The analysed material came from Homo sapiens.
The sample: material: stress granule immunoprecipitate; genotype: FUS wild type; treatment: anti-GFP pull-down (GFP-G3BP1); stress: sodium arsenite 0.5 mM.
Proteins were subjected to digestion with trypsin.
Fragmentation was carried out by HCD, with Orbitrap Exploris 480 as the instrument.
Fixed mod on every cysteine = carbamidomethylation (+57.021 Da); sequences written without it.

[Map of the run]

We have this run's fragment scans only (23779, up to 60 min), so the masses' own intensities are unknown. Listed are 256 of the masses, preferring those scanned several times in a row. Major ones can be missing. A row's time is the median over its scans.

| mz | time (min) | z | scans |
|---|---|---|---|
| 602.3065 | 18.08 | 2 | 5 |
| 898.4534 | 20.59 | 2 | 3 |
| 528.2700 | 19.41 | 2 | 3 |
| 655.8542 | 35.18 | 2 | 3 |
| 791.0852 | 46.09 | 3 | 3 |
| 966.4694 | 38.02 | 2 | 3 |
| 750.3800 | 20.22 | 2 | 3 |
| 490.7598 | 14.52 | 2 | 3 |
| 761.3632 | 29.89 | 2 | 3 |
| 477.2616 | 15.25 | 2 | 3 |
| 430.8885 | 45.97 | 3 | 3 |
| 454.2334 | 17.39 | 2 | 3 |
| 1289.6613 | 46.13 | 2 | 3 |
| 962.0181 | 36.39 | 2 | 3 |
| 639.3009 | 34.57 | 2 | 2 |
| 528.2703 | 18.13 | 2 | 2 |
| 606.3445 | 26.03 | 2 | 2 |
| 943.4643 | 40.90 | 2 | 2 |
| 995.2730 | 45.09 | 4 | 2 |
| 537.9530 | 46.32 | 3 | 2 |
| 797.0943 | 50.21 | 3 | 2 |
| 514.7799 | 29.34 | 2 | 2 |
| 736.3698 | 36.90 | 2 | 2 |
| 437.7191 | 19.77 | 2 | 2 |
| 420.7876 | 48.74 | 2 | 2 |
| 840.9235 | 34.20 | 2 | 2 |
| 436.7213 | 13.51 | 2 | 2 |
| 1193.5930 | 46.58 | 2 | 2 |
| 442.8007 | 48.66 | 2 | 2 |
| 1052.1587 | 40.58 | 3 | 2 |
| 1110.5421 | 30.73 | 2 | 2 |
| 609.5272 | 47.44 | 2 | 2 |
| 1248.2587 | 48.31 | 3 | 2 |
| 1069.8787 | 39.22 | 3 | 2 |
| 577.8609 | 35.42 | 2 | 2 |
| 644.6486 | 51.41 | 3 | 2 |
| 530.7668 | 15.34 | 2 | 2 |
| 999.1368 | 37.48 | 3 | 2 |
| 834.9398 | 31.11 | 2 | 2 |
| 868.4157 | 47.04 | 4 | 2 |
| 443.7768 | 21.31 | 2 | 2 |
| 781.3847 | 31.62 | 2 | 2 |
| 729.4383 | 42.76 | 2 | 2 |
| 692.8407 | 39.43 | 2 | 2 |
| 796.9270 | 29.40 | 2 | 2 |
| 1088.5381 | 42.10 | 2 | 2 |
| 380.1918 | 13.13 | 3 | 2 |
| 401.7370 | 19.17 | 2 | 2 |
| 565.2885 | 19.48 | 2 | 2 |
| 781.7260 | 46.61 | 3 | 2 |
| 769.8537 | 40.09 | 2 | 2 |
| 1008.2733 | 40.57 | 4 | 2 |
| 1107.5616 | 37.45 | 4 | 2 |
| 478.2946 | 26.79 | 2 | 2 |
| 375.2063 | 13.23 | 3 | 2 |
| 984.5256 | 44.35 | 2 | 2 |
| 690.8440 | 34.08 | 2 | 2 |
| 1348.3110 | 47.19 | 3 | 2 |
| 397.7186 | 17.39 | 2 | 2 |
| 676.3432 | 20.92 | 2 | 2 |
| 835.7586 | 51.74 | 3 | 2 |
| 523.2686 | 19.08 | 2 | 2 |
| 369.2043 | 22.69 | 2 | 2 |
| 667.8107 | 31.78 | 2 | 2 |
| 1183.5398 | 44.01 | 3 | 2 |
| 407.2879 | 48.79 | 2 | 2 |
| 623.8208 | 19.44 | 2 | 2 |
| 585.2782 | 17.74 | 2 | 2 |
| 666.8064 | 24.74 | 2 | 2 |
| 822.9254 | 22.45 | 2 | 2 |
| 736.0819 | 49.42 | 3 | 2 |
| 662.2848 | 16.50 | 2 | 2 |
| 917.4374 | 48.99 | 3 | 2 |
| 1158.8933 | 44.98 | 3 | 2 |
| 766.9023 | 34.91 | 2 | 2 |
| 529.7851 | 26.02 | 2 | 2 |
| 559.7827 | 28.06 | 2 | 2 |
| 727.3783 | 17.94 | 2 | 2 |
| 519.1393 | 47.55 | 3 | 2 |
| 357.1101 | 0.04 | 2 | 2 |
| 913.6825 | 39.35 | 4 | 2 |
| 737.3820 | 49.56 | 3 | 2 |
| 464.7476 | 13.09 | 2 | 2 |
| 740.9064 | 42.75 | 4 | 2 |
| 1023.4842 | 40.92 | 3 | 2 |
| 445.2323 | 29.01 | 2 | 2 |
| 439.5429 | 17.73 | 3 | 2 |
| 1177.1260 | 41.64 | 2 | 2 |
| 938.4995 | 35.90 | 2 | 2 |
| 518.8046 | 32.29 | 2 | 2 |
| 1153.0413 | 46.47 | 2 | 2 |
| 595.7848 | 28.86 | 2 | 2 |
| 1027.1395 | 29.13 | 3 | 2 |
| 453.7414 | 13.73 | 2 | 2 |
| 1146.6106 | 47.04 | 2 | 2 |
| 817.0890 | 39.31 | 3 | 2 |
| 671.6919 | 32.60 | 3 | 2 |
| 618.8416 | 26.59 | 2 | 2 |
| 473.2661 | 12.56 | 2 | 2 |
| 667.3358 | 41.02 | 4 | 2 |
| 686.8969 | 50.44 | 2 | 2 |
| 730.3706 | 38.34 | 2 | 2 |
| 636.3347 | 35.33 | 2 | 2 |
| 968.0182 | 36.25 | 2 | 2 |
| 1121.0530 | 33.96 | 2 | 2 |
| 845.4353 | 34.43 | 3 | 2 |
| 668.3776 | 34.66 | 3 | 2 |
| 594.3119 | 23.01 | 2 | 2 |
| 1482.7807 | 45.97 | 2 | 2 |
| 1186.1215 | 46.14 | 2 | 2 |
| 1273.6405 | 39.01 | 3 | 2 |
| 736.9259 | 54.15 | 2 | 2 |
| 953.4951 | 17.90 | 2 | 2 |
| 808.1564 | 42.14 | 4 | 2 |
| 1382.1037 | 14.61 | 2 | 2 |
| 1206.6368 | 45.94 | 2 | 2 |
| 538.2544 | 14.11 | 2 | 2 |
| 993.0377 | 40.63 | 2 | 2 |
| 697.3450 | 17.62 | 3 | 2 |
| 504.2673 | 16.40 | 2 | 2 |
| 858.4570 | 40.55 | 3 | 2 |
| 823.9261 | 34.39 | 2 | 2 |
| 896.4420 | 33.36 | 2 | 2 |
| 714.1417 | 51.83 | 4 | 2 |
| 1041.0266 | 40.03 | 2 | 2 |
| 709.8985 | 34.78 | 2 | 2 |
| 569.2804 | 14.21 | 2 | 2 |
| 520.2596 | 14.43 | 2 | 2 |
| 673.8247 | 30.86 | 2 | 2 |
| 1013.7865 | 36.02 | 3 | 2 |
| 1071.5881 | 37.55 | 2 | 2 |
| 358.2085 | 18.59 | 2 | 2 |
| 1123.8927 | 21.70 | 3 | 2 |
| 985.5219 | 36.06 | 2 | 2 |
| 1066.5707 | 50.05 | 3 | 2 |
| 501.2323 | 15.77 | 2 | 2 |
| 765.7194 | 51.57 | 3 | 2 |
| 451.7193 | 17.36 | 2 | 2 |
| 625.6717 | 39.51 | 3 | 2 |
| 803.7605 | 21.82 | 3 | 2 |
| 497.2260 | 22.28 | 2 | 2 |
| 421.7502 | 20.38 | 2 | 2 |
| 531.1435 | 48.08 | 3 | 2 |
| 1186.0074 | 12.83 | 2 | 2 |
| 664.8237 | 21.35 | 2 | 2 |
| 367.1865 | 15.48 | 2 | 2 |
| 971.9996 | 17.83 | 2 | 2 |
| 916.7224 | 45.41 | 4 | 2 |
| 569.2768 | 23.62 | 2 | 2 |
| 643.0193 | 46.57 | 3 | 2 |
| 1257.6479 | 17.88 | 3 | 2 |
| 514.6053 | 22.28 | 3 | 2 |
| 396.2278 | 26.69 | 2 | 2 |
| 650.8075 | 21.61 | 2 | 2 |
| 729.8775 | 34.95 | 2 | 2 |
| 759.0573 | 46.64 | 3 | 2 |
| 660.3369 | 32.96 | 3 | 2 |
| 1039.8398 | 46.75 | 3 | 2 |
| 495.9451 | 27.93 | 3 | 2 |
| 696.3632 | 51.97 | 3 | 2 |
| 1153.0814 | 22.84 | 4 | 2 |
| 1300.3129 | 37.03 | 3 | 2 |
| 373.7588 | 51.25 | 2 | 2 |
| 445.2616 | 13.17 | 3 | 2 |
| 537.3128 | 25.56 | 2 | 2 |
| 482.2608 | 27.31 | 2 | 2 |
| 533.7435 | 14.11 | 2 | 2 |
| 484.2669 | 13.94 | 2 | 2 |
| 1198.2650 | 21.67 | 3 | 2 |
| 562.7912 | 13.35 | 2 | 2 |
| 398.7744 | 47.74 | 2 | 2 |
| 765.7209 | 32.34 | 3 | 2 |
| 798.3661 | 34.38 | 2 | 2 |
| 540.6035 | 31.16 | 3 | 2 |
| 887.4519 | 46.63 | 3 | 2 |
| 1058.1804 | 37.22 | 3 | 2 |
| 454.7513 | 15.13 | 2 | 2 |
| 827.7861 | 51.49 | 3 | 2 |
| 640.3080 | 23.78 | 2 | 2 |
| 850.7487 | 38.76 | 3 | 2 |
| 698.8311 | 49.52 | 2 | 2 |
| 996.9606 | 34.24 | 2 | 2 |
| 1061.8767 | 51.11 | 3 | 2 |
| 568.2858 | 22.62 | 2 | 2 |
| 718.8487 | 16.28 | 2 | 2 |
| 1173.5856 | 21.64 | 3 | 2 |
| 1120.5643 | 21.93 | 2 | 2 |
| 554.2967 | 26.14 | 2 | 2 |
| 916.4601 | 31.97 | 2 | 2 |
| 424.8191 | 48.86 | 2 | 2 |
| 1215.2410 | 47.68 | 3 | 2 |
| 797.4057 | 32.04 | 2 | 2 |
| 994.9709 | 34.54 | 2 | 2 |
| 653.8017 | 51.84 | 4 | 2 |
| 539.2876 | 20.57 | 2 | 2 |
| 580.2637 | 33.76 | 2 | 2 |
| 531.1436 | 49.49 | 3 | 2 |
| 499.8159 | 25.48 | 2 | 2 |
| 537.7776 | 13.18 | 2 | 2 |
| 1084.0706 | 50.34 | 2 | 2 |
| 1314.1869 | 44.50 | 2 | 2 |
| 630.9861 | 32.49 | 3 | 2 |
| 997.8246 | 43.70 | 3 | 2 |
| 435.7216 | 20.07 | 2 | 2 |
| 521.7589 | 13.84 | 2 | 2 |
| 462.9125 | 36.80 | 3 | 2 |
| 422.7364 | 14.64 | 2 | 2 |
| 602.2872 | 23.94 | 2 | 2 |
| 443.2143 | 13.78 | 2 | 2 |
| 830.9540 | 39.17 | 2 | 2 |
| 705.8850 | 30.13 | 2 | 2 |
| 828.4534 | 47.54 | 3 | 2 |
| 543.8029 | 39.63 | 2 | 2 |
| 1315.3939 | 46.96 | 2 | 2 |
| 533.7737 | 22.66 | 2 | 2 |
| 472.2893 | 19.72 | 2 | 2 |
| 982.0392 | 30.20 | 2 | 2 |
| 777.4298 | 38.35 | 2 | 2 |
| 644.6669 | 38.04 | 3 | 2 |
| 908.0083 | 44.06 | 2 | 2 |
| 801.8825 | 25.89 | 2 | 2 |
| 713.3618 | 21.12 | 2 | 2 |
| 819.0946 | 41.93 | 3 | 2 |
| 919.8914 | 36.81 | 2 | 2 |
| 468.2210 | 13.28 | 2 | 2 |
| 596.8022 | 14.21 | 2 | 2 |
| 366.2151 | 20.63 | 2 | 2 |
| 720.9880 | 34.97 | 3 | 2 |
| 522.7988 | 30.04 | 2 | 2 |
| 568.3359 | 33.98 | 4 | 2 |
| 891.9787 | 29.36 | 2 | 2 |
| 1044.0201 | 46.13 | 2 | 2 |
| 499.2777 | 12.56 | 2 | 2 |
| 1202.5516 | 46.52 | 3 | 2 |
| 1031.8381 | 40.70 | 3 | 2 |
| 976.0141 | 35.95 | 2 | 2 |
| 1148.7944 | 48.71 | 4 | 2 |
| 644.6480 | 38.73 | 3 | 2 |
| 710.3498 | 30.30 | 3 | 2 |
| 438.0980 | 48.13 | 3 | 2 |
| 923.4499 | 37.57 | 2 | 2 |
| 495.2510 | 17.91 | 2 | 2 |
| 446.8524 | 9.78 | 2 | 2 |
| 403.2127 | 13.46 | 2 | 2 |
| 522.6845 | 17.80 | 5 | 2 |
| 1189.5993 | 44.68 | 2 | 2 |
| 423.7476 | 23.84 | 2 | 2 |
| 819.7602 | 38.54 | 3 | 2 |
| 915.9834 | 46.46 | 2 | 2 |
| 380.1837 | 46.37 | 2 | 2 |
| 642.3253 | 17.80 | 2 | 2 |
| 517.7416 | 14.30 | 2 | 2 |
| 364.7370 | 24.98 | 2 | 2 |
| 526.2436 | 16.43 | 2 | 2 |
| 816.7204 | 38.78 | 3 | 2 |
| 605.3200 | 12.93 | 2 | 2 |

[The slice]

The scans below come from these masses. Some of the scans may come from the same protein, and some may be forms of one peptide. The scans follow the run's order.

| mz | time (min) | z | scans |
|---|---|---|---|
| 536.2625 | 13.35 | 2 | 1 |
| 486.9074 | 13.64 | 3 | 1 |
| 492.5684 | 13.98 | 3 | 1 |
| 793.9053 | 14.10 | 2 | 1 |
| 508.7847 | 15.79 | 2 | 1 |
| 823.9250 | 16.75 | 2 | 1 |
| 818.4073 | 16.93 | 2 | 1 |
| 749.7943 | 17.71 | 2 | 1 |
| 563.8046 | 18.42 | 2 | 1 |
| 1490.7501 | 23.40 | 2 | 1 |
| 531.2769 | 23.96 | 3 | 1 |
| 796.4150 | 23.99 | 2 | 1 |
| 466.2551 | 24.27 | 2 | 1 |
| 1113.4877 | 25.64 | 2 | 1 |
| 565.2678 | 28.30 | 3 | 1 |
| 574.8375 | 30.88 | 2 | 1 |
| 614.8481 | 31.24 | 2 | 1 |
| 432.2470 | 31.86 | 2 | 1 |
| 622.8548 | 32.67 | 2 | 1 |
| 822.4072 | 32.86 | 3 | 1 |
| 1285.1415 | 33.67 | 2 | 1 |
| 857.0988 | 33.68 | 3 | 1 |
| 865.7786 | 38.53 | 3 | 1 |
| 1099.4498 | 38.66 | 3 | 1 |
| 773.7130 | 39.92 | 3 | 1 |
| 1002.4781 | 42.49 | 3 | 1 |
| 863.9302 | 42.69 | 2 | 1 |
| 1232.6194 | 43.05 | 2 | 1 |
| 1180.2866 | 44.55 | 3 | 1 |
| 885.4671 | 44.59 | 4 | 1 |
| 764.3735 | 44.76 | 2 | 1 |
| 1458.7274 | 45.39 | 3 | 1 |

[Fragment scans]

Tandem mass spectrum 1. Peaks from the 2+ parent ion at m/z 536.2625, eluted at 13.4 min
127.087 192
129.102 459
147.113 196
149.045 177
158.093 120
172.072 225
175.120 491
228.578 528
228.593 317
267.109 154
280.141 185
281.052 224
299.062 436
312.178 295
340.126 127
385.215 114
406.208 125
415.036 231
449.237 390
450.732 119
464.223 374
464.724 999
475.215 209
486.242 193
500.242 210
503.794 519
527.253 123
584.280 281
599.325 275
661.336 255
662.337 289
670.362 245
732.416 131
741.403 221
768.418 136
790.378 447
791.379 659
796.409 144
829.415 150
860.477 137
Fragment annotation:
158.093: y1-NH3
175.120: y1
312.178: y2
486.242: y4
527.253: precursor-H2O²⁺
599.325: y5
670.362: y6
741.403: y7
Putative IDs:
1. DSQAALSSHR: secure, 99%
Protein: C2 domain-containing protein 3 (C2CD3, Q4AC94)

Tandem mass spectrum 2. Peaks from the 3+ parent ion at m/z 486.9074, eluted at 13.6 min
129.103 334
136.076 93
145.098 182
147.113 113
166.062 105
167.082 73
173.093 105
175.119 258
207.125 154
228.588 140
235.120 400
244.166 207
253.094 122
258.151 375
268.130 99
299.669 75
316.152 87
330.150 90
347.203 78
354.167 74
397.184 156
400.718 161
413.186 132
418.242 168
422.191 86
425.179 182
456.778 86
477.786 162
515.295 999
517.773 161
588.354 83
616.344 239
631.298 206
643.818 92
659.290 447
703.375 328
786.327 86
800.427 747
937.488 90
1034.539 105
Fragment annotation:
145.098: a2
173.093: b2
175.119: y1
207.125: HP-CO internal
235.120: HP internal
253.094: DH internal
258.151: y5²⁺
299.669: y6-H2O²⁺
330.150: b6²⁺
347.203: y3
397.184: a4
400.718: y8²⁺
413.186: b8-H2O²⁺
418.242: y4
422.191: b8²⁺
425.179: b4
515.295: y5
517.773: y10²⁺
616.344: y6
631.298: a6
643.818: y12²⁺
659.290: b6
703.375: y7
800.427: y8
937.488: y9
1034.539: y10
Putative IDs:
1. ATDHPHPSTPATAR: secure, 99%
Protein: Citron Rho-interacting kinase (CIT, O14578)

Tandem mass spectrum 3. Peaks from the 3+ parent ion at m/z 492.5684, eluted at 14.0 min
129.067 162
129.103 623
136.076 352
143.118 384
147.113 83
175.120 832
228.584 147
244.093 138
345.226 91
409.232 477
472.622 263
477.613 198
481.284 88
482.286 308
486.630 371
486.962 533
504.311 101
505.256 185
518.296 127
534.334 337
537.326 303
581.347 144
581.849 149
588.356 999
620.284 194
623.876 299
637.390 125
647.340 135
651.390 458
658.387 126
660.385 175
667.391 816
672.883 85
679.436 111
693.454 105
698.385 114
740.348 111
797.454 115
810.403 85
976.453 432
Fragment annotation:
129.067: b2
175.120: y1
244.093: b3
345.226: y3
505.256: y4
620.284: y5
976.453: y9
Putative IDs:
1. GADQKPTSADCAVR: secure, 99%
Protein: SURP and G-patch domain-containing protein 2 (SUGP2, Q8IX01)

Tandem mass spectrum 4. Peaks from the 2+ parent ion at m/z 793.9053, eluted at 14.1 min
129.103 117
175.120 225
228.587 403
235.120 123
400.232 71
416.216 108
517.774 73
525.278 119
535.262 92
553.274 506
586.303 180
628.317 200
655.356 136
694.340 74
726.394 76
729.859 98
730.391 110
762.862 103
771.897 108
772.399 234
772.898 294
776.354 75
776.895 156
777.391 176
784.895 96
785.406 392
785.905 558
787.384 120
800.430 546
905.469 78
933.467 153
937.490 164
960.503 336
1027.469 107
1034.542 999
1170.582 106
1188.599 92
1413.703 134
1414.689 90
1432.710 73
Against scan 2, the neutral mass is about 128.10 Da heavier. The peaks in common include that scan's y1, y8, y9, y10 and y10²⁺. Moved by the same mass: scan 2's b4 to 553.274 (b5 here), b6 to 787.384 (b7 here).
Fragment annotation:
175.120: y1
235.120: HP internal
400.232: y4-H2O
416.216: b4
517.774: y10²⁺
525.278: a5
535.262: b5-H2O
553.274: b5
586.303: y11²⁺
694.340: y13²⁺
729.859: y14²⁺
784.895: precursor-H2O²⁺
787.384: b7
800.430: y8
937.490: y9
1034.542: y10
Putative IDs:
1. KATDHPHPSTPATAR: secure, 99%
Protein: Citron Rho-interacting kinase (CIT, O14578)

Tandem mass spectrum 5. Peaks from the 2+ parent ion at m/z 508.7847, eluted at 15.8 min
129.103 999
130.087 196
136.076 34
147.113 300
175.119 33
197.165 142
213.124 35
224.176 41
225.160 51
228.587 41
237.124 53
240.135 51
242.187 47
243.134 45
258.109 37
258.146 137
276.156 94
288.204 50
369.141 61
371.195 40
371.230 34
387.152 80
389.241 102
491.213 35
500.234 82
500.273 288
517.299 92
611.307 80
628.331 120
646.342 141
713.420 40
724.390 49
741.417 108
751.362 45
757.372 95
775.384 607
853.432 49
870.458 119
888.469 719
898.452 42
Fragment annotation:
129.103: y1-H2O
130.087: y1-NH3
147.113: y1
224.176: b2-H2O
225.160: b2-NH3
242.187: b2
243.134: LE internal
258.109: EQ internal
258.146: y2-H2O
276.156: y2
369.141: EEQ-H2O internal
371.195: EQL internal
371.230: b3
387.152: EEQ internal
389.241: y3
500.234: LEEQ internal
500.273: b4
517.299: y4
611.307: b5-NH3
628.331: b5
646.342: y5
713.420: a6
724.390: b6-NH3
741.417: b6
757.372: y6-H2O
775.384: y6
853.432: b7-NH3
870.458: b7
888.469: y7
Putative IDs:
1. KLEEQLEK: secure, 99%
Protein: Citron Rho-interacting kinase (CIT, O14578)

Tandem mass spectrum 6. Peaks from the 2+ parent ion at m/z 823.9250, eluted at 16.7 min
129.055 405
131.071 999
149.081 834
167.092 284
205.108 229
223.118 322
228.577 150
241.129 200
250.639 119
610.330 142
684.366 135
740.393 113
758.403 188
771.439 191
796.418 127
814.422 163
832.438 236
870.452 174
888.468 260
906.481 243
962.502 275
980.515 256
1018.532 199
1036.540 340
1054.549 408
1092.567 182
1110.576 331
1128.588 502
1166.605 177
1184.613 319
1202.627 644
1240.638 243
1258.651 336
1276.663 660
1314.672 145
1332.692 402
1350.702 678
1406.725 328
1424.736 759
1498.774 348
Fragment annotation: none made
Putative IDs: unknown

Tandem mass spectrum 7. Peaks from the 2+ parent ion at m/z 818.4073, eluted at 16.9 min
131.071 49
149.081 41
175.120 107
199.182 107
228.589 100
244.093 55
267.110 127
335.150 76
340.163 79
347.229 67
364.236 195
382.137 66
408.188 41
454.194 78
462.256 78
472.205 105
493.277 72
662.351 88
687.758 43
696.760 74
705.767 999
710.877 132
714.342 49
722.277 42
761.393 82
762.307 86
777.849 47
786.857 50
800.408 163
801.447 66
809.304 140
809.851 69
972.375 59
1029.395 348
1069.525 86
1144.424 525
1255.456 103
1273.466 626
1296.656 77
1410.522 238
Fragment annotation:
340.163: b3
714.342: y6
761.393: y13²⁺
1069.525: y9
1296.656: y11
Putative IDs:
1. NPQNLNQIHEETAK: probable, 90%
Protein: C2 domain-containing protein 3 (C2CD3, Q4AC94)

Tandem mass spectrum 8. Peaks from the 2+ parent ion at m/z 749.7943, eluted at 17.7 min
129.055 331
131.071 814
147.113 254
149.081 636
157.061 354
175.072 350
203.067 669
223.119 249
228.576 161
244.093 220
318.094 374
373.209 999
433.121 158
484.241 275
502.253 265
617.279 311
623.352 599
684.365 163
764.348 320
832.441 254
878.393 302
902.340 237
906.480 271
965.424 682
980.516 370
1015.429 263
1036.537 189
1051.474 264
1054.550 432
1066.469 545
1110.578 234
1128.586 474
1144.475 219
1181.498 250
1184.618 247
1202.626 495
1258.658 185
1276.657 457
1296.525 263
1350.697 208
Fragment annotation:
147.113: y1
175.072: a2
203.067: b2
318.094: b3
373.209: y3
433.121: b4
484.241: y4-H2O
502.253: y4
617.279: y5
764.348: y6
878.393: y7
965.424: y8
1066.469: y9
1181.498: y10
1296.525: y11
Putative IDs:
1. SDDDTSNFDEPEK: secure, 99%
Protein: Citron Rho-interacting kinase (CIT, O14578)

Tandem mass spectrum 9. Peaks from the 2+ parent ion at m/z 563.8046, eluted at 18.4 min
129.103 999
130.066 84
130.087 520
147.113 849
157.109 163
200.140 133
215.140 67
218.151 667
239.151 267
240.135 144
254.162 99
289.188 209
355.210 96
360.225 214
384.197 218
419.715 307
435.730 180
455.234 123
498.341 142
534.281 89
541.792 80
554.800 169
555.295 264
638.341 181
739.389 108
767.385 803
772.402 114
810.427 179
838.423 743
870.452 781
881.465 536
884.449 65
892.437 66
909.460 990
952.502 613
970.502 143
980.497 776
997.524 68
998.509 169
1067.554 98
Fragment annotation:
129.103: y1-H2O
130.087: y1-NH3
147.113: y1
200.140: y2-H2O
218.151: y2
254.162: b2
289.188: y3
355.210: b3
360.225: y4
384.197: b6²⁺
419.715: b7²⁺
455.234: b8²⁺
554.800: precursor-H2O²⁺
555.295: precursor-NH3²⁺
638.341: b5
739.389: a6
767.385: b6
772.402: y7
810.427: a7
838.423: b7
881.465: a8
892.437: b8-NH3
909.460: b8
952.502: a9
970.502: y9
980.497: b9
Putative IDs:
1. RPTPWEAAAK: secure, 99%
Protein: Isoform 2 of Synaptopodin-2 (SYNPO2, Q9UMS6-2)

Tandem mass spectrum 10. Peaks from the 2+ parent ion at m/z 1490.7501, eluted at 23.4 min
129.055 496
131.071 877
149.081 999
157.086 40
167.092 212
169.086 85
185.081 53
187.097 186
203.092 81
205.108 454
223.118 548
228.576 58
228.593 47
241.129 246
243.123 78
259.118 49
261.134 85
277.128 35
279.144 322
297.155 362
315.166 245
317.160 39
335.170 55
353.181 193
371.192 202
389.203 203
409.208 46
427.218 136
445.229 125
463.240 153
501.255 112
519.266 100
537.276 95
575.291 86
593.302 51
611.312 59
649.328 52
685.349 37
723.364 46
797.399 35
Fragment annotation: none made
Putative IDs: no confident match

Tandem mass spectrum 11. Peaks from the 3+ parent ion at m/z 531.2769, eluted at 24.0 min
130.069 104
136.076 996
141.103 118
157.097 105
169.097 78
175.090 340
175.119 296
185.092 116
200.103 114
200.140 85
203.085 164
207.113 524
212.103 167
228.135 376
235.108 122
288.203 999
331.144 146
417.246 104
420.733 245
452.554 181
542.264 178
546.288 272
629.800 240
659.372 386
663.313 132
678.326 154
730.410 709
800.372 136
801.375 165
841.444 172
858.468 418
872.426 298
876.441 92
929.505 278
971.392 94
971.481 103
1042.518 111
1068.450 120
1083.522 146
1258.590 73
Fragment annotation:
136.076: immonium Y
200.140: a2
228.135: b2
542.264: y10²⁺
872.426: y8
1083.522: y10
Putative IDs:
1. INLPAPNPDHVGGYK: uncertain, 60%
Protein: Electrogenic aspartate/glutamate antiporter SLC25A13, mitochondrial (SLC25A13, Q9UJS0), if the peptide is right

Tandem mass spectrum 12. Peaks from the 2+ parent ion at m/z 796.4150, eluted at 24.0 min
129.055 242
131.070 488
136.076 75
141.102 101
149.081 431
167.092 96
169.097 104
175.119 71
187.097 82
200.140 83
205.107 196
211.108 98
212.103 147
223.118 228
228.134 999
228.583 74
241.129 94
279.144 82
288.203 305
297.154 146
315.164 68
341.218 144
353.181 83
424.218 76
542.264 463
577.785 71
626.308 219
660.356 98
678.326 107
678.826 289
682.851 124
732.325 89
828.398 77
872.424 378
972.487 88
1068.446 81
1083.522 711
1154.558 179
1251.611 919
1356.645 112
Fragment annotation:
136.076: immonium Y
141.102: PA-CO internal
169.097: PA internal
200.140: a2
211.108: b2-NH3
212.103: PN internal
228.134: b2
341.218: b3
424.218: y4
542.264: y10²⁺
577.785: y11²⁺
626.308: y12²⁺
682.851: y13²⁺
872.424: y8
1083.522: y10
1154.558: y11
1251.611: y12
Putative IDs:
1. INLPAPNPDHVGGYK: secure, 99%
Protein: Electrogenic aspartate/glutamate antiporter SLC25A13, mitochondrial (SLC25A13, Q9UJS0)

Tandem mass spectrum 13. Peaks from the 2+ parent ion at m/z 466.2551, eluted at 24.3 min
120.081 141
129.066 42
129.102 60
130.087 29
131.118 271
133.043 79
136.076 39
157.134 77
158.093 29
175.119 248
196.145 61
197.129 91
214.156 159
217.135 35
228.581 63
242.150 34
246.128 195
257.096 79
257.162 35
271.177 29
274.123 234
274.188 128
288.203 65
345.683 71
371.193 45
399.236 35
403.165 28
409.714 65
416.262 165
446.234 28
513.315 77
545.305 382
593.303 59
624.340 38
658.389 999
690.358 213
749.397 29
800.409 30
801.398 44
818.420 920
Fragment annotation:
133.043: immonium C(cam)
158.093: y1-NH3
175.119: y1
214.156: QL-CO internal
242.150: QL internal
246.128: a2
271.177: y2-NH3
274.123: b2
288.203: y2
371.193: LEQ internal
399.236: y3-NH3
403.165: CLE internal
409.714: y6²⁺
416.262: y3
545.305: y4
658.389: y5
800.409: y6-H2O
801.398: y6-NH3
818.420: y6
Putative IDs:
1. ICLEQLR: secure, 99%
Protein: E3 ubiquitin-protein ligase TRIM56 (TRIM56, Q9BRZ2)

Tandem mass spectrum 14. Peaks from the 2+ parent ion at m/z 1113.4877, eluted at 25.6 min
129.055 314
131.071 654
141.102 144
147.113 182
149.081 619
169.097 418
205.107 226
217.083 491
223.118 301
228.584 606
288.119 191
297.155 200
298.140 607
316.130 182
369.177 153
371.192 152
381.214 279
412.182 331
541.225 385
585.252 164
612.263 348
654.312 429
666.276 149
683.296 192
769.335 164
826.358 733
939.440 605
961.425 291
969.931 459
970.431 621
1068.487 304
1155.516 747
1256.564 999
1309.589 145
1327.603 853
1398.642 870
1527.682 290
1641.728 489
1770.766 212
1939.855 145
Fragment annotation:
141.102: AP-CO internal
147.113: y1
169.097: AP internal
217.083: b2
288.119: b3
298.140: EAP internal
369.177: EAPA internal
381.214: y3
412.182: PAEN internal
541.225: PAENE internal
585.252: b6
612.263: PAENEA internal
654.312: y6
769.335: y7
826.358: y8
939.440: y9
961.425: y19-NH3²⁺
969.931: y19²⁺
970.431: y19²⁺ 13C
1068.487: y10
1155.516: y11
1256.564: y12
1309.589: y13-H2O
1327.603: y13
1398.642: y14
1527.682: y15
1641.728: y16
1770.766: y17
Putative IDs:
1. SEAPAENEAATSELGDSADSFK: secure, 99%
Protein: C2 domain-containing protein 3 (C2CD3, Q4AC94)

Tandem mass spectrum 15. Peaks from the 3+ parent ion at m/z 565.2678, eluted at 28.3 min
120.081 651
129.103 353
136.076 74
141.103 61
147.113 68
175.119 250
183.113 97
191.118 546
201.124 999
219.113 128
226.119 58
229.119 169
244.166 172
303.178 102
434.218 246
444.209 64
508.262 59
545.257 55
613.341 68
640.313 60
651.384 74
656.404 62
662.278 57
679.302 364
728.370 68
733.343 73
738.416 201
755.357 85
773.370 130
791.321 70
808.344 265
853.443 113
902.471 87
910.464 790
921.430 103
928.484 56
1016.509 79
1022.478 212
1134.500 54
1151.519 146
Fragment annotation:
175.119: y1
201.124: a2
229.119: b2
303.178: y2
434.218: y3
444.209: ADKE internal
640.313: y10²⁺
662.278: y5-NH3
679.302: y5
733.343: y12²⁺
755.357: b7-H2O
773.370: b7
791.321: y6-NH3
808.344: y6
921.430: y7
1022.478: y8
1134.500: y9-NH3
1151.519: y9
Putative IDs:
1. DLADKETLENMMQR: secure, 99%
Protein: Citron Rho-interacting kinase (CIT, O14578)

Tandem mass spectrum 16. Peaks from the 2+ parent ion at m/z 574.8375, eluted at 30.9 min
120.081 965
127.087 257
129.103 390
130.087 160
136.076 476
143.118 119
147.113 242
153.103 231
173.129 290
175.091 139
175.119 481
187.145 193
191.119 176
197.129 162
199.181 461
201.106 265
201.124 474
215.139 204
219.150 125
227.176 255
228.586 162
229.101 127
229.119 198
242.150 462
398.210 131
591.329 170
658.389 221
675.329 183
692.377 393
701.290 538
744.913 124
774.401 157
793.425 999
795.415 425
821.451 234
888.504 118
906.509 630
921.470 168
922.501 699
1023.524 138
Fragment annotation:
136.076: immonium Y
175.119: y1
199.181: a2
227.176: b2
658.389: y5
821.451: y6
922.501: y7
Putative IDs:
1. LLTYELLQR: secure, 99%
Protein: Electrogenic aspartate/glutamate antiporter SLC25A13, mitochondrial (SLC25A13, Q9UJS0)

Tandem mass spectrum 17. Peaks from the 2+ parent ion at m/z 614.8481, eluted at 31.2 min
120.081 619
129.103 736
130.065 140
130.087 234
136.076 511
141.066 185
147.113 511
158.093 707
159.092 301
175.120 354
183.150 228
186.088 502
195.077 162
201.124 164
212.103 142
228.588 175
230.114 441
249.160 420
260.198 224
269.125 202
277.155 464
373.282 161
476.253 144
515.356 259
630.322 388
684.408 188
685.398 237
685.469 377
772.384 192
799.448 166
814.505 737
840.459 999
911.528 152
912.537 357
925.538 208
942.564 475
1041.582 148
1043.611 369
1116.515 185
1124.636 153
Fragment annotation:
129.103: y1-H2O
130.087: y1-NH3
147.113: y1
158.093: a2
186.088: b2
260.198: y2
269.125: b3-H2O
373.282: y3
515.356: y5
814.505: y8
925.538: y9-NH3
942.564: y9
1043.611: y10
Putative IDs:
1. NATQEAVAALLK: secure, 99%
Protein: Multiple PDZ domain protein (MPDZ, O75970)

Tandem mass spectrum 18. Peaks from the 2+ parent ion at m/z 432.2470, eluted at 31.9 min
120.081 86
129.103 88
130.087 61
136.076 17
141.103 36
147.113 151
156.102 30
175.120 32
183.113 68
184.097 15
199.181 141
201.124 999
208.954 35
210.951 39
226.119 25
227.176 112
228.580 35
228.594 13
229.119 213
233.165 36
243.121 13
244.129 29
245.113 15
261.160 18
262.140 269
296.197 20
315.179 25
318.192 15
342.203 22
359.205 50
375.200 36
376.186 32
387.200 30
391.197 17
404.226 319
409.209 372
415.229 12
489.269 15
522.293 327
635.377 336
Fragment annotation:
120.081: immonium F
129.103: y1-H2O
130.087: y1-NH3
147.113: y1
199.181: LI-CO internal
201.124: a2
227.176: LI internal
229.119: b2
233.165: IF-CO internal
244.129: y2-H2O
245.113: y2-NH3
261.160: IF internal
262.140: y2
318.192: y5²⁺
342.203: b3
376.186: IFD internal
391.197: y3-H2O
409.209: y3
489.269: IIFD internal
522.293: y4
635.377: y5
Putative IDs:
1. DLIIFDK: secure, 99%
Protein: Centrosomal protein of 70 kDa (CEP70, Q8NHQ1)

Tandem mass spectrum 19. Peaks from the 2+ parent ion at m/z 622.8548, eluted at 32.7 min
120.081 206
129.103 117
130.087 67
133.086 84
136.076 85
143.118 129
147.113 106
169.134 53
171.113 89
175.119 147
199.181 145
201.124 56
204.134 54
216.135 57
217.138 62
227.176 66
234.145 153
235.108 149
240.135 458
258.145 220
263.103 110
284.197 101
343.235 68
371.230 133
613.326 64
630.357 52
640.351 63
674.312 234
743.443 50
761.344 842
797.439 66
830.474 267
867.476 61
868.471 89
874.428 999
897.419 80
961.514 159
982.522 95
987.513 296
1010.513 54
Fragment annotation:
129.103: y1-H2O
130.087: y1-NH3
143.118: a2
147.113: y1
171.113: b2
284.197: b3
371.230: y3-NH3
613.326: y5-NH3
630.357: y5
743.443: y6
830.474: y7
961.514: y8
Putative IDs:
1. GLLMSLQNQLK: secure, 99%
Protein: Centrosomal protein of 70 kDa (CEP70, Q8NHQ1)

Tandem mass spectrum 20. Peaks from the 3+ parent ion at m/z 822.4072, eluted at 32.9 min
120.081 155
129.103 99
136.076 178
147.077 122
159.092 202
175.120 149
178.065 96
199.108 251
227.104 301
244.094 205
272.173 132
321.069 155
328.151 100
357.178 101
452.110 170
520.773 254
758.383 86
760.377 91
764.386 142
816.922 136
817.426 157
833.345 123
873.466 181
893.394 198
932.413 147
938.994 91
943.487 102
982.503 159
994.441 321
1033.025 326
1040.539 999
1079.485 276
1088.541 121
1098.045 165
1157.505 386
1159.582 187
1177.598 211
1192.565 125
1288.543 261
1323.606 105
Fragment annotation:
147.077: a2
175.120: y1
199.108: PE-CO internal
227.104: PE internal
244.094: DQ internal
328.151: PET internal
357.178: LDQ internal
520.773: y9²⁺
760.377: y13²⁺
764.386: y20³⁺
816.922: y14²⁺
817.426: y14²⁺ 13C
873.466: y15²⁺
943.487: y8
982.503: y17²⁺
1033.025: y18²⁺
1040.539: y9
1088.541: y19-H2O²⁺
1159.582: y10-H2O
1177.598: y10
Putative IDs:
1. SSPETSMLLDQVHPPINEDSLR: probable, 90%
Protein: C2 domain-containing protein 3 (C2CD3, Q4AC94)

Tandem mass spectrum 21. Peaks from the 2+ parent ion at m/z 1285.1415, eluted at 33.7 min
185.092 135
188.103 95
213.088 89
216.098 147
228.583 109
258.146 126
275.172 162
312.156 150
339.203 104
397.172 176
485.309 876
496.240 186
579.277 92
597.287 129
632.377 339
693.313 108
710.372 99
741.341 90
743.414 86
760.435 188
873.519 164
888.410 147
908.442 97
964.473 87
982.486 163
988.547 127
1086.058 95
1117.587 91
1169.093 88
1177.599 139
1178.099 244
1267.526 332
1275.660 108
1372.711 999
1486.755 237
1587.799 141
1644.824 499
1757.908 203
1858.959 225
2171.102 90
Fragment annotation:
185.092: PS internal
188.103: a2
213.088: PD internal
216.098: b2
258.146: y2-NH3
275.172: y2
312.156: PDV internal
339.203: PIQ internal
397.172: PSPD internal
485.309: y4
496.240: PSPDV internal
597.287: PSPDVT internal
632.377: y5
743.414: y6-NH3
760.435: y6
873.519: y7
908.442: b9-NH3
964.473: b10-H2O
982.486: b10
988.547: y8
1117.587: y9
1169.093: y22-NH3²⁺
1177.599: y22²⁺
1178.099: y22²⁺ 13C
1275.660: y11
1372.711: y12
1486.755: y13
1587.799: y14
1644.824: y15
1757.908: y16
1858.959: y17
Putative IDs:
1. NTPSPDVTLGTNPGTEDIQFPIQK: secure, 99%
Protein: SURP and G-patch domain-containing protein 2 (SUGP2, Q8IX01)

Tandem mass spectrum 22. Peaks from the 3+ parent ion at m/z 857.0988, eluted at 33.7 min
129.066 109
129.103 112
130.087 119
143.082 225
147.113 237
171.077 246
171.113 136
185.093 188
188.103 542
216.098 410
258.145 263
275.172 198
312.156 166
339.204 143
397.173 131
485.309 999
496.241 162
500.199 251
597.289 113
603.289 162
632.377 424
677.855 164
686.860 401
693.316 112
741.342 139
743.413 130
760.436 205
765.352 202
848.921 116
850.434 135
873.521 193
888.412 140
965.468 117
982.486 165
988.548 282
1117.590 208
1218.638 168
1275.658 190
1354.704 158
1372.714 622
Same neutral mass as scan 21, at another charge and at about the same time. The peaks in common include that scan's y4, y5, y6, y7, y8, y9, y11 and y12.
Fragment annotation:
129.103: y1-H2O
130.087: y1-NH3
147.113: y1
171.113: LG internal
185.093: PS internal
188.103: a2
216.098: b2
258.145: y2-NH3
275.172: y2
312.156: PDV internal
339.204: PIQ internal
397.173: PSPD internal
485.309: y4
496.241: PSPDV internal
500.199: PGTED internal
597.289: PSPDVT internal
632.377: y5
677.855: y12-H2O²⁺
686.860: y12²⁺
693.316: b7-H2O
743.413: y6-NH3
760.436: y6
873.521: y7
965.468: b10-NH3
982.486: b10
988.548: y8
1117.590: y9
1218.638: y10
1275.658: y11
1354.704: y12-H2O
1372.714: y12
Putative IDs:
1. NTPSPDVTLGTNPGTEDIQFPIQK: secure, 99%
Protein: SURP and G-patch domain-containing protein 2 (SUGP2, Q8IX01)

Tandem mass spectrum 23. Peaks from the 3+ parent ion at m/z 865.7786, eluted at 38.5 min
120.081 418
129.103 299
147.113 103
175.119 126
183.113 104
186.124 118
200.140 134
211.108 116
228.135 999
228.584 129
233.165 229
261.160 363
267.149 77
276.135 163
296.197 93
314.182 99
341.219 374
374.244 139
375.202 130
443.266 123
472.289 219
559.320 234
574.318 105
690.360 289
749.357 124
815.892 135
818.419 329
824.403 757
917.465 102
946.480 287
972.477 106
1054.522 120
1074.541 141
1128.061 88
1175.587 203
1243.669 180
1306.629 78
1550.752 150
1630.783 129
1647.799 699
Fragment annotation:
120.081: immonium F
175.119: y1
186.124: GK internal
200.140: a2
211.108: b2-NH3
228.135: b2
233.165: LF-CO internal
261.160: LF internal
276.135: FQ internal
314.182: QGK internal
341.219: b3
375.202: NLF internal
472.289: y4
559.320: y5
690.360: y6
815.892: y14-NH3²⁺
818.419: y7
824.403: y14²⁺
946.480: y8
972.477: y17-NH3²⁺
1054.522: y18²⁺
1074.541: y9
1128.061: y19²⁺
1175.587: y10
1306.629: y11
1550.752: y13
1630.783: y14-NH3
1647.799: y14
Putative IDs:
1. LNLFFQGKPPFMTQQQMSPLSR: secure, 99%
Protein: Citron Rho-interacting kinase (CIT, O14578)

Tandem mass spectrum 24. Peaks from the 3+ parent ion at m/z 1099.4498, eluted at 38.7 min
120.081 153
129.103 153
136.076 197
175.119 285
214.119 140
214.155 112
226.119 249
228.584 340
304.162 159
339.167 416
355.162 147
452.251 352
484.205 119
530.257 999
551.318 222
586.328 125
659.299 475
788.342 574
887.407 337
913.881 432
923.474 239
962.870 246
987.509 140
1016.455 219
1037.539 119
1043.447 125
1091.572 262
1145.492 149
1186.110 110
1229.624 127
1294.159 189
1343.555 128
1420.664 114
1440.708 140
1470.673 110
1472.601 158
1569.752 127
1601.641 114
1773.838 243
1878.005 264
Fragment annotation: none made
Putative IDs: unknown

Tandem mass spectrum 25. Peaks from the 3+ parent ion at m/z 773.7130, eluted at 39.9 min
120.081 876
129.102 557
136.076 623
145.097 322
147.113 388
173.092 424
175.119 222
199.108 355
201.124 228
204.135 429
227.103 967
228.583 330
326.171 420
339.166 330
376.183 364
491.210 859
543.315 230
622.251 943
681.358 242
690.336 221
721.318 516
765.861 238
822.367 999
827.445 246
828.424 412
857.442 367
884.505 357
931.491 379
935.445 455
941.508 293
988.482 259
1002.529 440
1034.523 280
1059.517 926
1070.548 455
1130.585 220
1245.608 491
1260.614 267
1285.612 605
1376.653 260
Fragment annotation:
129.102: y1-H2O
136.076: immonium Y
147.113: y1
199.108: TP internal
201.124: TV internal
204.135: y2
227.103: PE internal
326.171: PEV internal
376.183: y4
491.210: y5
622.251: y6
721.318: y7
822.367: y8
857.442: b8
935.445: y9
988.482: b9
1034.523: y10
1059.517: b10
1260.614: y12
1285.612: b12
Putative IDs:
1. LPIGTPDYMAPEVLTVMN(+0.98)GDGK: secure, 99%
Protein: Citron Rho-interacting kinase (CIT, O14578)

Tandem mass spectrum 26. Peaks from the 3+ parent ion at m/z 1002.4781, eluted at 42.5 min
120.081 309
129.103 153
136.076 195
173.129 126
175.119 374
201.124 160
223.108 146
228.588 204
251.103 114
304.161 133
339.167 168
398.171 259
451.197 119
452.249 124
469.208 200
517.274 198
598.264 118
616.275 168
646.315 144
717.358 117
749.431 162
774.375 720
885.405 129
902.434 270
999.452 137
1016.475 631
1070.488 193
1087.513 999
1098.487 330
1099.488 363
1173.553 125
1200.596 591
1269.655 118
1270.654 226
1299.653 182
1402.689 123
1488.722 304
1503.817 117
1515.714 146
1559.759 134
Fragment annotation:
120.081: immonium F
136.076: immonium Y
173.129: TV-CO internal
175.119: y1
201.124: TV internal
223.108: a2
251.103: b2
304.161: y2
398.171: b3
451.197: b4-H2O
469.208: b4
517.274: y4
598.264: b5-H2O
616.275: b5
646.315: y5
717.358: y6
774.375: y7
885.405: y8-NH3
902.434: y8
999.452: y9-NH3
1016.475: y9
1070.488: y10-NH3
1087.513: y10
1200.596: y11
Putative IDs:
1. SYFAFLQTVTGSGMSEVIANQGAENVER: secure, 99%
Protein: Exportin-T (XPOT, O43592)

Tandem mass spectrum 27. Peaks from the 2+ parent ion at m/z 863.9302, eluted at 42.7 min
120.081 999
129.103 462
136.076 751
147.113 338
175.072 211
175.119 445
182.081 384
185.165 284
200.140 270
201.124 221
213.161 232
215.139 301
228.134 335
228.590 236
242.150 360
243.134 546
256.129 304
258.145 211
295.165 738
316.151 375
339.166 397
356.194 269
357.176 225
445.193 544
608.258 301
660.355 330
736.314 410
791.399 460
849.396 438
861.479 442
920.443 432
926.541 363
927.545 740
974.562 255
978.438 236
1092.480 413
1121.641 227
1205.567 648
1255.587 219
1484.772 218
Fragment annotation:
136.076: immonium Y
175.072: a2
182.081: y1
295.165: y2
316.151: b3
339.166: LEN-H2O internal
356.194: NIQ internal
357.176: LEN internal
445.193: b4
608.258: b5
736.314: b6
849.396: b7
978.438: b8
1092.480: b9
1205.567: b10
Putative IDs:
1. SDLEYQLENIQVLY: secure, 99%
Protein: Citron Rho-interacting kinase (CIT, O14578)

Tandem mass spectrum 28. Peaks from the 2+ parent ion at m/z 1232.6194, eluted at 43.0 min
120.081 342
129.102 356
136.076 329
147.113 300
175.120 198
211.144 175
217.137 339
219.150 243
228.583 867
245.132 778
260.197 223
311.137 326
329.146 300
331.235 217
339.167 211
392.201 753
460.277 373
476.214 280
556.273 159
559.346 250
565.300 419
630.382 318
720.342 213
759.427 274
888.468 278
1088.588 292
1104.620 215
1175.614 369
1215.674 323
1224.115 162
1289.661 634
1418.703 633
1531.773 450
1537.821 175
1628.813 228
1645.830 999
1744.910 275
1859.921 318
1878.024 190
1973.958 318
Fragment annotation:
120.081: immonium F
129.102: y1-H2O
147.113: y1
217.137: a2
245.132: b2
260.197: y2
329.146: VND internal
331.235: y3
392.201: b3
460.277: y4
476.214: FVND internal
559.346: y5
630.382: y6
720.342: b6
759.427: y7
888.468: y8
1088.588: y10
1175.614: y11
1224.115: precursor-NH3²⁺
1289.661: y12
1418.703: y13
1628.813: y15-NH3
1645.830: y15
1744.910: y16
1859.921: y17
1973.958: y18
Putative IDs:
1. LMFVNDVNLENSSLEEAVEALK: secure, 99%
Protein: Multiple PDZ domain protein (MPDZ, O75970)

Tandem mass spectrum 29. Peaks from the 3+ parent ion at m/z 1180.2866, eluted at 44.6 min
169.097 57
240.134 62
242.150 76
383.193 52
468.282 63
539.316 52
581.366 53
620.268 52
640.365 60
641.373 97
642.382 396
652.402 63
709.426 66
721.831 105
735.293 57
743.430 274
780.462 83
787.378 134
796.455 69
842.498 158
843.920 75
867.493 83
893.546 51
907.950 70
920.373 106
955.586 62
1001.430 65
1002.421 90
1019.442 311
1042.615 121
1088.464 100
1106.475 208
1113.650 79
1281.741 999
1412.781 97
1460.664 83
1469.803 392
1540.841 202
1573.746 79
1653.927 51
Fragment annotation:
169.097: PA internal
240.134: PAA internal
242.150: LAG internal
383.193: PADV internal
468.282: PGSLL internal
539.316: PAASLV internal
581.366: PGSLLL internal
620.268: b6
641.373: y13²⁺
642.382: y6
735.293: b7
743.430: y7
842.498: y8
920.373: b9
955.586: y9
1001.430: b10-H2O
1002.421: b10-NH3
1019.442: b10
1042.615: y10
1088.464: b11-H2O
1106.475: b11
1113.650: y11
1281.741: y13
1412.781: y14
1460.664: b15
1469.803: y15
1540.841: y16
1573.746: b16
1653.927: y17
Putative IDs:
1. ASFANEDGQVSPGSLLLAGAIAGMPAASLVTPADVIK: secure, 99%
Protein: Electrogenic aspartate/glutamate antiporter SLC25A13, mitochondrial (SLC25A13, Q9UJS0)

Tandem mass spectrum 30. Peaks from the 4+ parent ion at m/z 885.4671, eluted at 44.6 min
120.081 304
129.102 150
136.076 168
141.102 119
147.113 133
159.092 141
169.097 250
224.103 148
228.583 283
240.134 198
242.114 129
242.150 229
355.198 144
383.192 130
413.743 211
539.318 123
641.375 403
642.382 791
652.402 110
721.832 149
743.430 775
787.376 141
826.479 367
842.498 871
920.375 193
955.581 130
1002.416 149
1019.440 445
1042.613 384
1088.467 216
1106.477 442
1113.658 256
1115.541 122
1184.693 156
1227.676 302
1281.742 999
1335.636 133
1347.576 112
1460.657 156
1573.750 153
The same neutral mass as scan 29, at another charge and at about the same time. The peaks in common include scan 29's y6, y7, y8, y9, y10, y11, y13 and y13²⁺.
Fragment annotation:
120.081: immonium F
129.102: y1-H2O
141.102: PA-CO internal
147.113: y1
169.097: PA internal
224.103: SPG-H2O internal
240.134: PAA internal
242.114: SPG internal
242.150: LAG internal
355.198: PGSL internal
383.192: PADV internal
539.318: PAASLV internal
641.375: y13²⁺
642.382: y6
743.430: y7
842.498: y8
920.375: b9
955.581: y9
1002.416: b10-NH3
1019.440: b10
1042.613: y10
1088.467: b11-H2O
1106.477: b11
1113.658: y11
1184.693: y12
1281.742: y13
1347.576: b14
1460.657: b15
1573.750: b16
Putative IDs:
1. ASFANEDGQVSPGSLLLAGAIAGMPAASLVTPADVIK: probable, 90%
Protein: Electrogenic aspartate/glutamate antiporter SLC25A13, mitochondrial (SLC25A13, Q9UJS0)

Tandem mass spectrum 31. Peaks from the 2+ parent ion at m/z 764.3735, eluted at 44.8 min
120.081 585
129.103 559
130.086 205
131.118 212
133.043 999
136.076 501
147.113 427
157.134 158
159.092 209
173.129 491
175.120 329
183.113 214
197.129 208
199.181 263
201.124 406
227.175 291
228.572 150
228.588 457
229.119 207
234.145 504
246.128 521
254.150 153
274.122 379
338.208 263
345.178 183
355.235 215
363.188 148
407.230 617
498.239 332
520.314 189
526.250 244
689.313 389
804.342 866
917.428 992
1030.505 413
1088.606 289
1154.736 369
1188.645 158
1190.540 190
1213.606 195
Fragment annotation:
129.103: y1-H2O
130.086: y1-NH3
133.043: immonium C(cam)
136.076: immonium Y
147.113: y1
197.129: a2
199.181: LL-CO internal
201.124: ID-CO internal
227.175: LL internal
229.119: ID internal
234.145: y2
246.128: LC-CO internal
274.122: LC internal
338.208: b3
345.178: y3-H2O
363.188: y3
498.239: b4
526.250: y4
689.313: y5
804.342: y6
917.428: y7
1030.505: y8
1190.540: y9
Putative IDs:
1. (-17.03)-QLLCLIDYYESK: secure, 99%
Protein: Centrosomal protein of 70 kDa (CEP70, Q8NHQ1)

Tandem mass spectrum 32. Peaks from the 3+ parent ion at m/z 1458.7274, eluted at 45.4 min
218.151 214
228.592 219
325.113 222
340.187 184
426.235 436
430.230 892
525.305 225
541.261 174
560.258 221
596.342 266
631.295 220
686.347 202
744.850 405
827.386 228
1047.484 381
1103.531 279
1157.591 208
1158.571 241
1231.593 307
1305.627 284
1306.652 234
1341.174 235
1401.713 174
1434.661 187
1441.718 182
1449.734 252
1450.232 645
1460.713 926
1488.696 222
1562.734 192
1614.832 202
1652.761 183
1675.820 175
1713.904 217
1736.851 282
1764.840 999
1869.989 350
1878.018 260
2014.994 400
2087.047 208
Fragment annotation:
218.151: y2
340.187: PEI internal
426.235: PSLQ internal
430.230: y4
525.305: PSLQV internal
541.261: y5-NH3
596.342: PSLQVA internal
686.347: y6
744.850: b12²⁺
827.386: b7
1103.531: b9
1231.593: b10
1305.627: y11
1341.174: b23-H2O²⁺
1434.661: y12
1488.696: b12
1562.734: y13
1675.820: y14
1736.851: a14
1764.840: b14
2014.994: y17
Putative IDs:
1. RGPECVQYLQQEYLPSLQVAPEIIQEFCQALQQPDAK: probable, 90%
Protein: Exportin-T (XPOT, O43592)

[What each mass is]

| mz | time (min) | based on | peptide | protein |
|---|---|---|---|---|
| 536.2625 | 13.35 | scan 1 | DSQAALSSHR | C2CD3 |
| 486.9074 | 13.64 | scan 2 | ATDHPHPSTPATAR | CIT |
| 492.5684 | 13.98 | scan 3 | GADQKPTSADCAVR | SUGP2 |
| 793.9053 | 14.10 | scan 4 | KATDHPHPSTPATAR | CIT |
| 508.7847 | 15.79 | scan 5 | KLEEQLEK | CIT |
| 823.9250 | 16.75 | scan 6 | unknown | - |
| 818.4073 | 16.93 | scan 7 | NPQNLNQIHEETAK | C2CD3 |
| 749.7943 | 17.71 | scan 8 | SDDDTSNFDEPEK | CIT |
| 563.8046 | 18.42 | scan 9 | RPTPWEAAAK | SYNPO2 |
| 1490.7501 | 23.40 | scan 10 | unknown | - |
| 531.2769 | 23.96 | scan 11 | INLPAPNPDHVGGYK (uncertain) | SLC25A13, if the peptide is right |
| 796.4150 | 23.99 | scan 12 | INLPAPNPDHVGGYK | SLC25A13 |
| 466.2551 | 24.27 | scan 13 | ICLEQLR | TRIM56 |
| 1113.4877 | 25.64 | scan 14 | SEAPAENEAATSELGDSADSFK | C2CD3 |
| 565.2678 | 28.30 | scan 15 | DLADKETLENMMQR | CIT |
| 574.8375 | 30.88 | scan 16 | LLTYELLQR | SLC25A13 |
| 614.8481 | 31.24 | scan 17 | NATQEAVAALLK | MPDZ |
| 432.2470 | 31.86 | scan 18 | DLIIFDK | CEP70 |
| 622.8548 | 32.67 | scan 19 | GLLMSLQNQLK | CEP70 |
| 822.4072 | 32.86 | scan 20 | SSPETSMLLDQVHPPINEDSLR | C2CD3 |
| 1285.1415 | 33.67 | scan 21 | NTPSPDVTLGTNPGTEDIQFPIQK | SUGP2 |
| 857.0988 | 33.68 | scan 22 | NTPSPDVTLGTNPGTEDIQFPIQK | SUGP2 |
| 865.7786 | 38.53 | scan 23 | LNLFFQGKPPFMTQQQMSPLSR | CIT |
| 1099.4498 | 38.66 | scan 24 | unknown | - |
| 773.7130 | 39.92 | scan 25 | LPIGTPDYMAPEVLTVMN(+0.98)GDGK | CIT |
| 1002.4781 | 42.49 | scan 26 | SYFAFLQTVTGSGMSEVIANQGAENVER | XPOT |
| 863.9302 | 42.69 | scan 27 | SDLEYQLENIQVLY | CIT |
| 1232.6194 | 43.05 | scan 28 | LMFVNDVNLENSSLEEAVEALK | MPDZ |
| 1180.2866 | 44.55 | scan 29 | ASFANEDGQVSPGSLLLAGAIAGMPAASLVTPADVIK | SLC25A13 |
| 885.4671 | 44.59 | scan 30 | ASFANEDGQVSPGSLLLAGAIAGMPAASLVTPADVIK | SLC25A13 |
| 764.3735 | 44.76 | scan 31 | (-17.03)-QLLCLIDYYESK | CEP70 |
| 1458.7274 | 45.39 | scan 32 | RGPECVQYLQQEYLPSLQVAPEIIQEFCQALQQPDAK | XPOT |

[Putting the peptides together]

- Scans 1, 7, 14 and 20: 4 peptides of C2 domain-containing protein 3 (C2CD3, Q4AC94). These scans cover residues 338-359, 745-758, 1968-1977 and 2205-2226 of its 2353 residues.
- Scans 2, 4, 5, 8, 15, 23, 25 and 27: 8 peptides of Citron Rho-interacting kinase (CIT, O14578). These scans cover residues 27-48, 256-277, 381-393, 735-748, 832-839, 1192-1205 and 1297-1311 of its 2027 residues.
- Scans 3, 21 and 22: 2 peptides of SURP and G-patch domain-containing protein 2 (SUGP2, Q8IX01). These scans cover residues 274-297 and 646-659 of its 1082 residues.
- Scans 12, 16, 29 and 30: 3 peptides of Electrogenic aspartate/glutamate antiporter SLC25A13, mitochondrial (SLC25A13, Q9UJS0). These scans cover residues 509-545, 597-605 and 627-641 of its 675 residues. Scan 11 may belong here too.
- Scans 17 and 28: 2 peptides of Multiple PDZ domain protein (MPDZ, O75970). These scans cover residues 751-772 and 1782-1793 of its 2070 residues.
- Scans 18, 19 and 31: 3 peptides of Centrosomal protein of 70 kDa (CEP70, Q8NHQ1). These scans cover residues 54-60, 212-223 and 257-267 of its 597 residues.
- Scans 26 and 32: 2 peptides of Exportin-T (XPOT, O43592). These scans cover residues 797-824 and 911-947 of its 962 residues.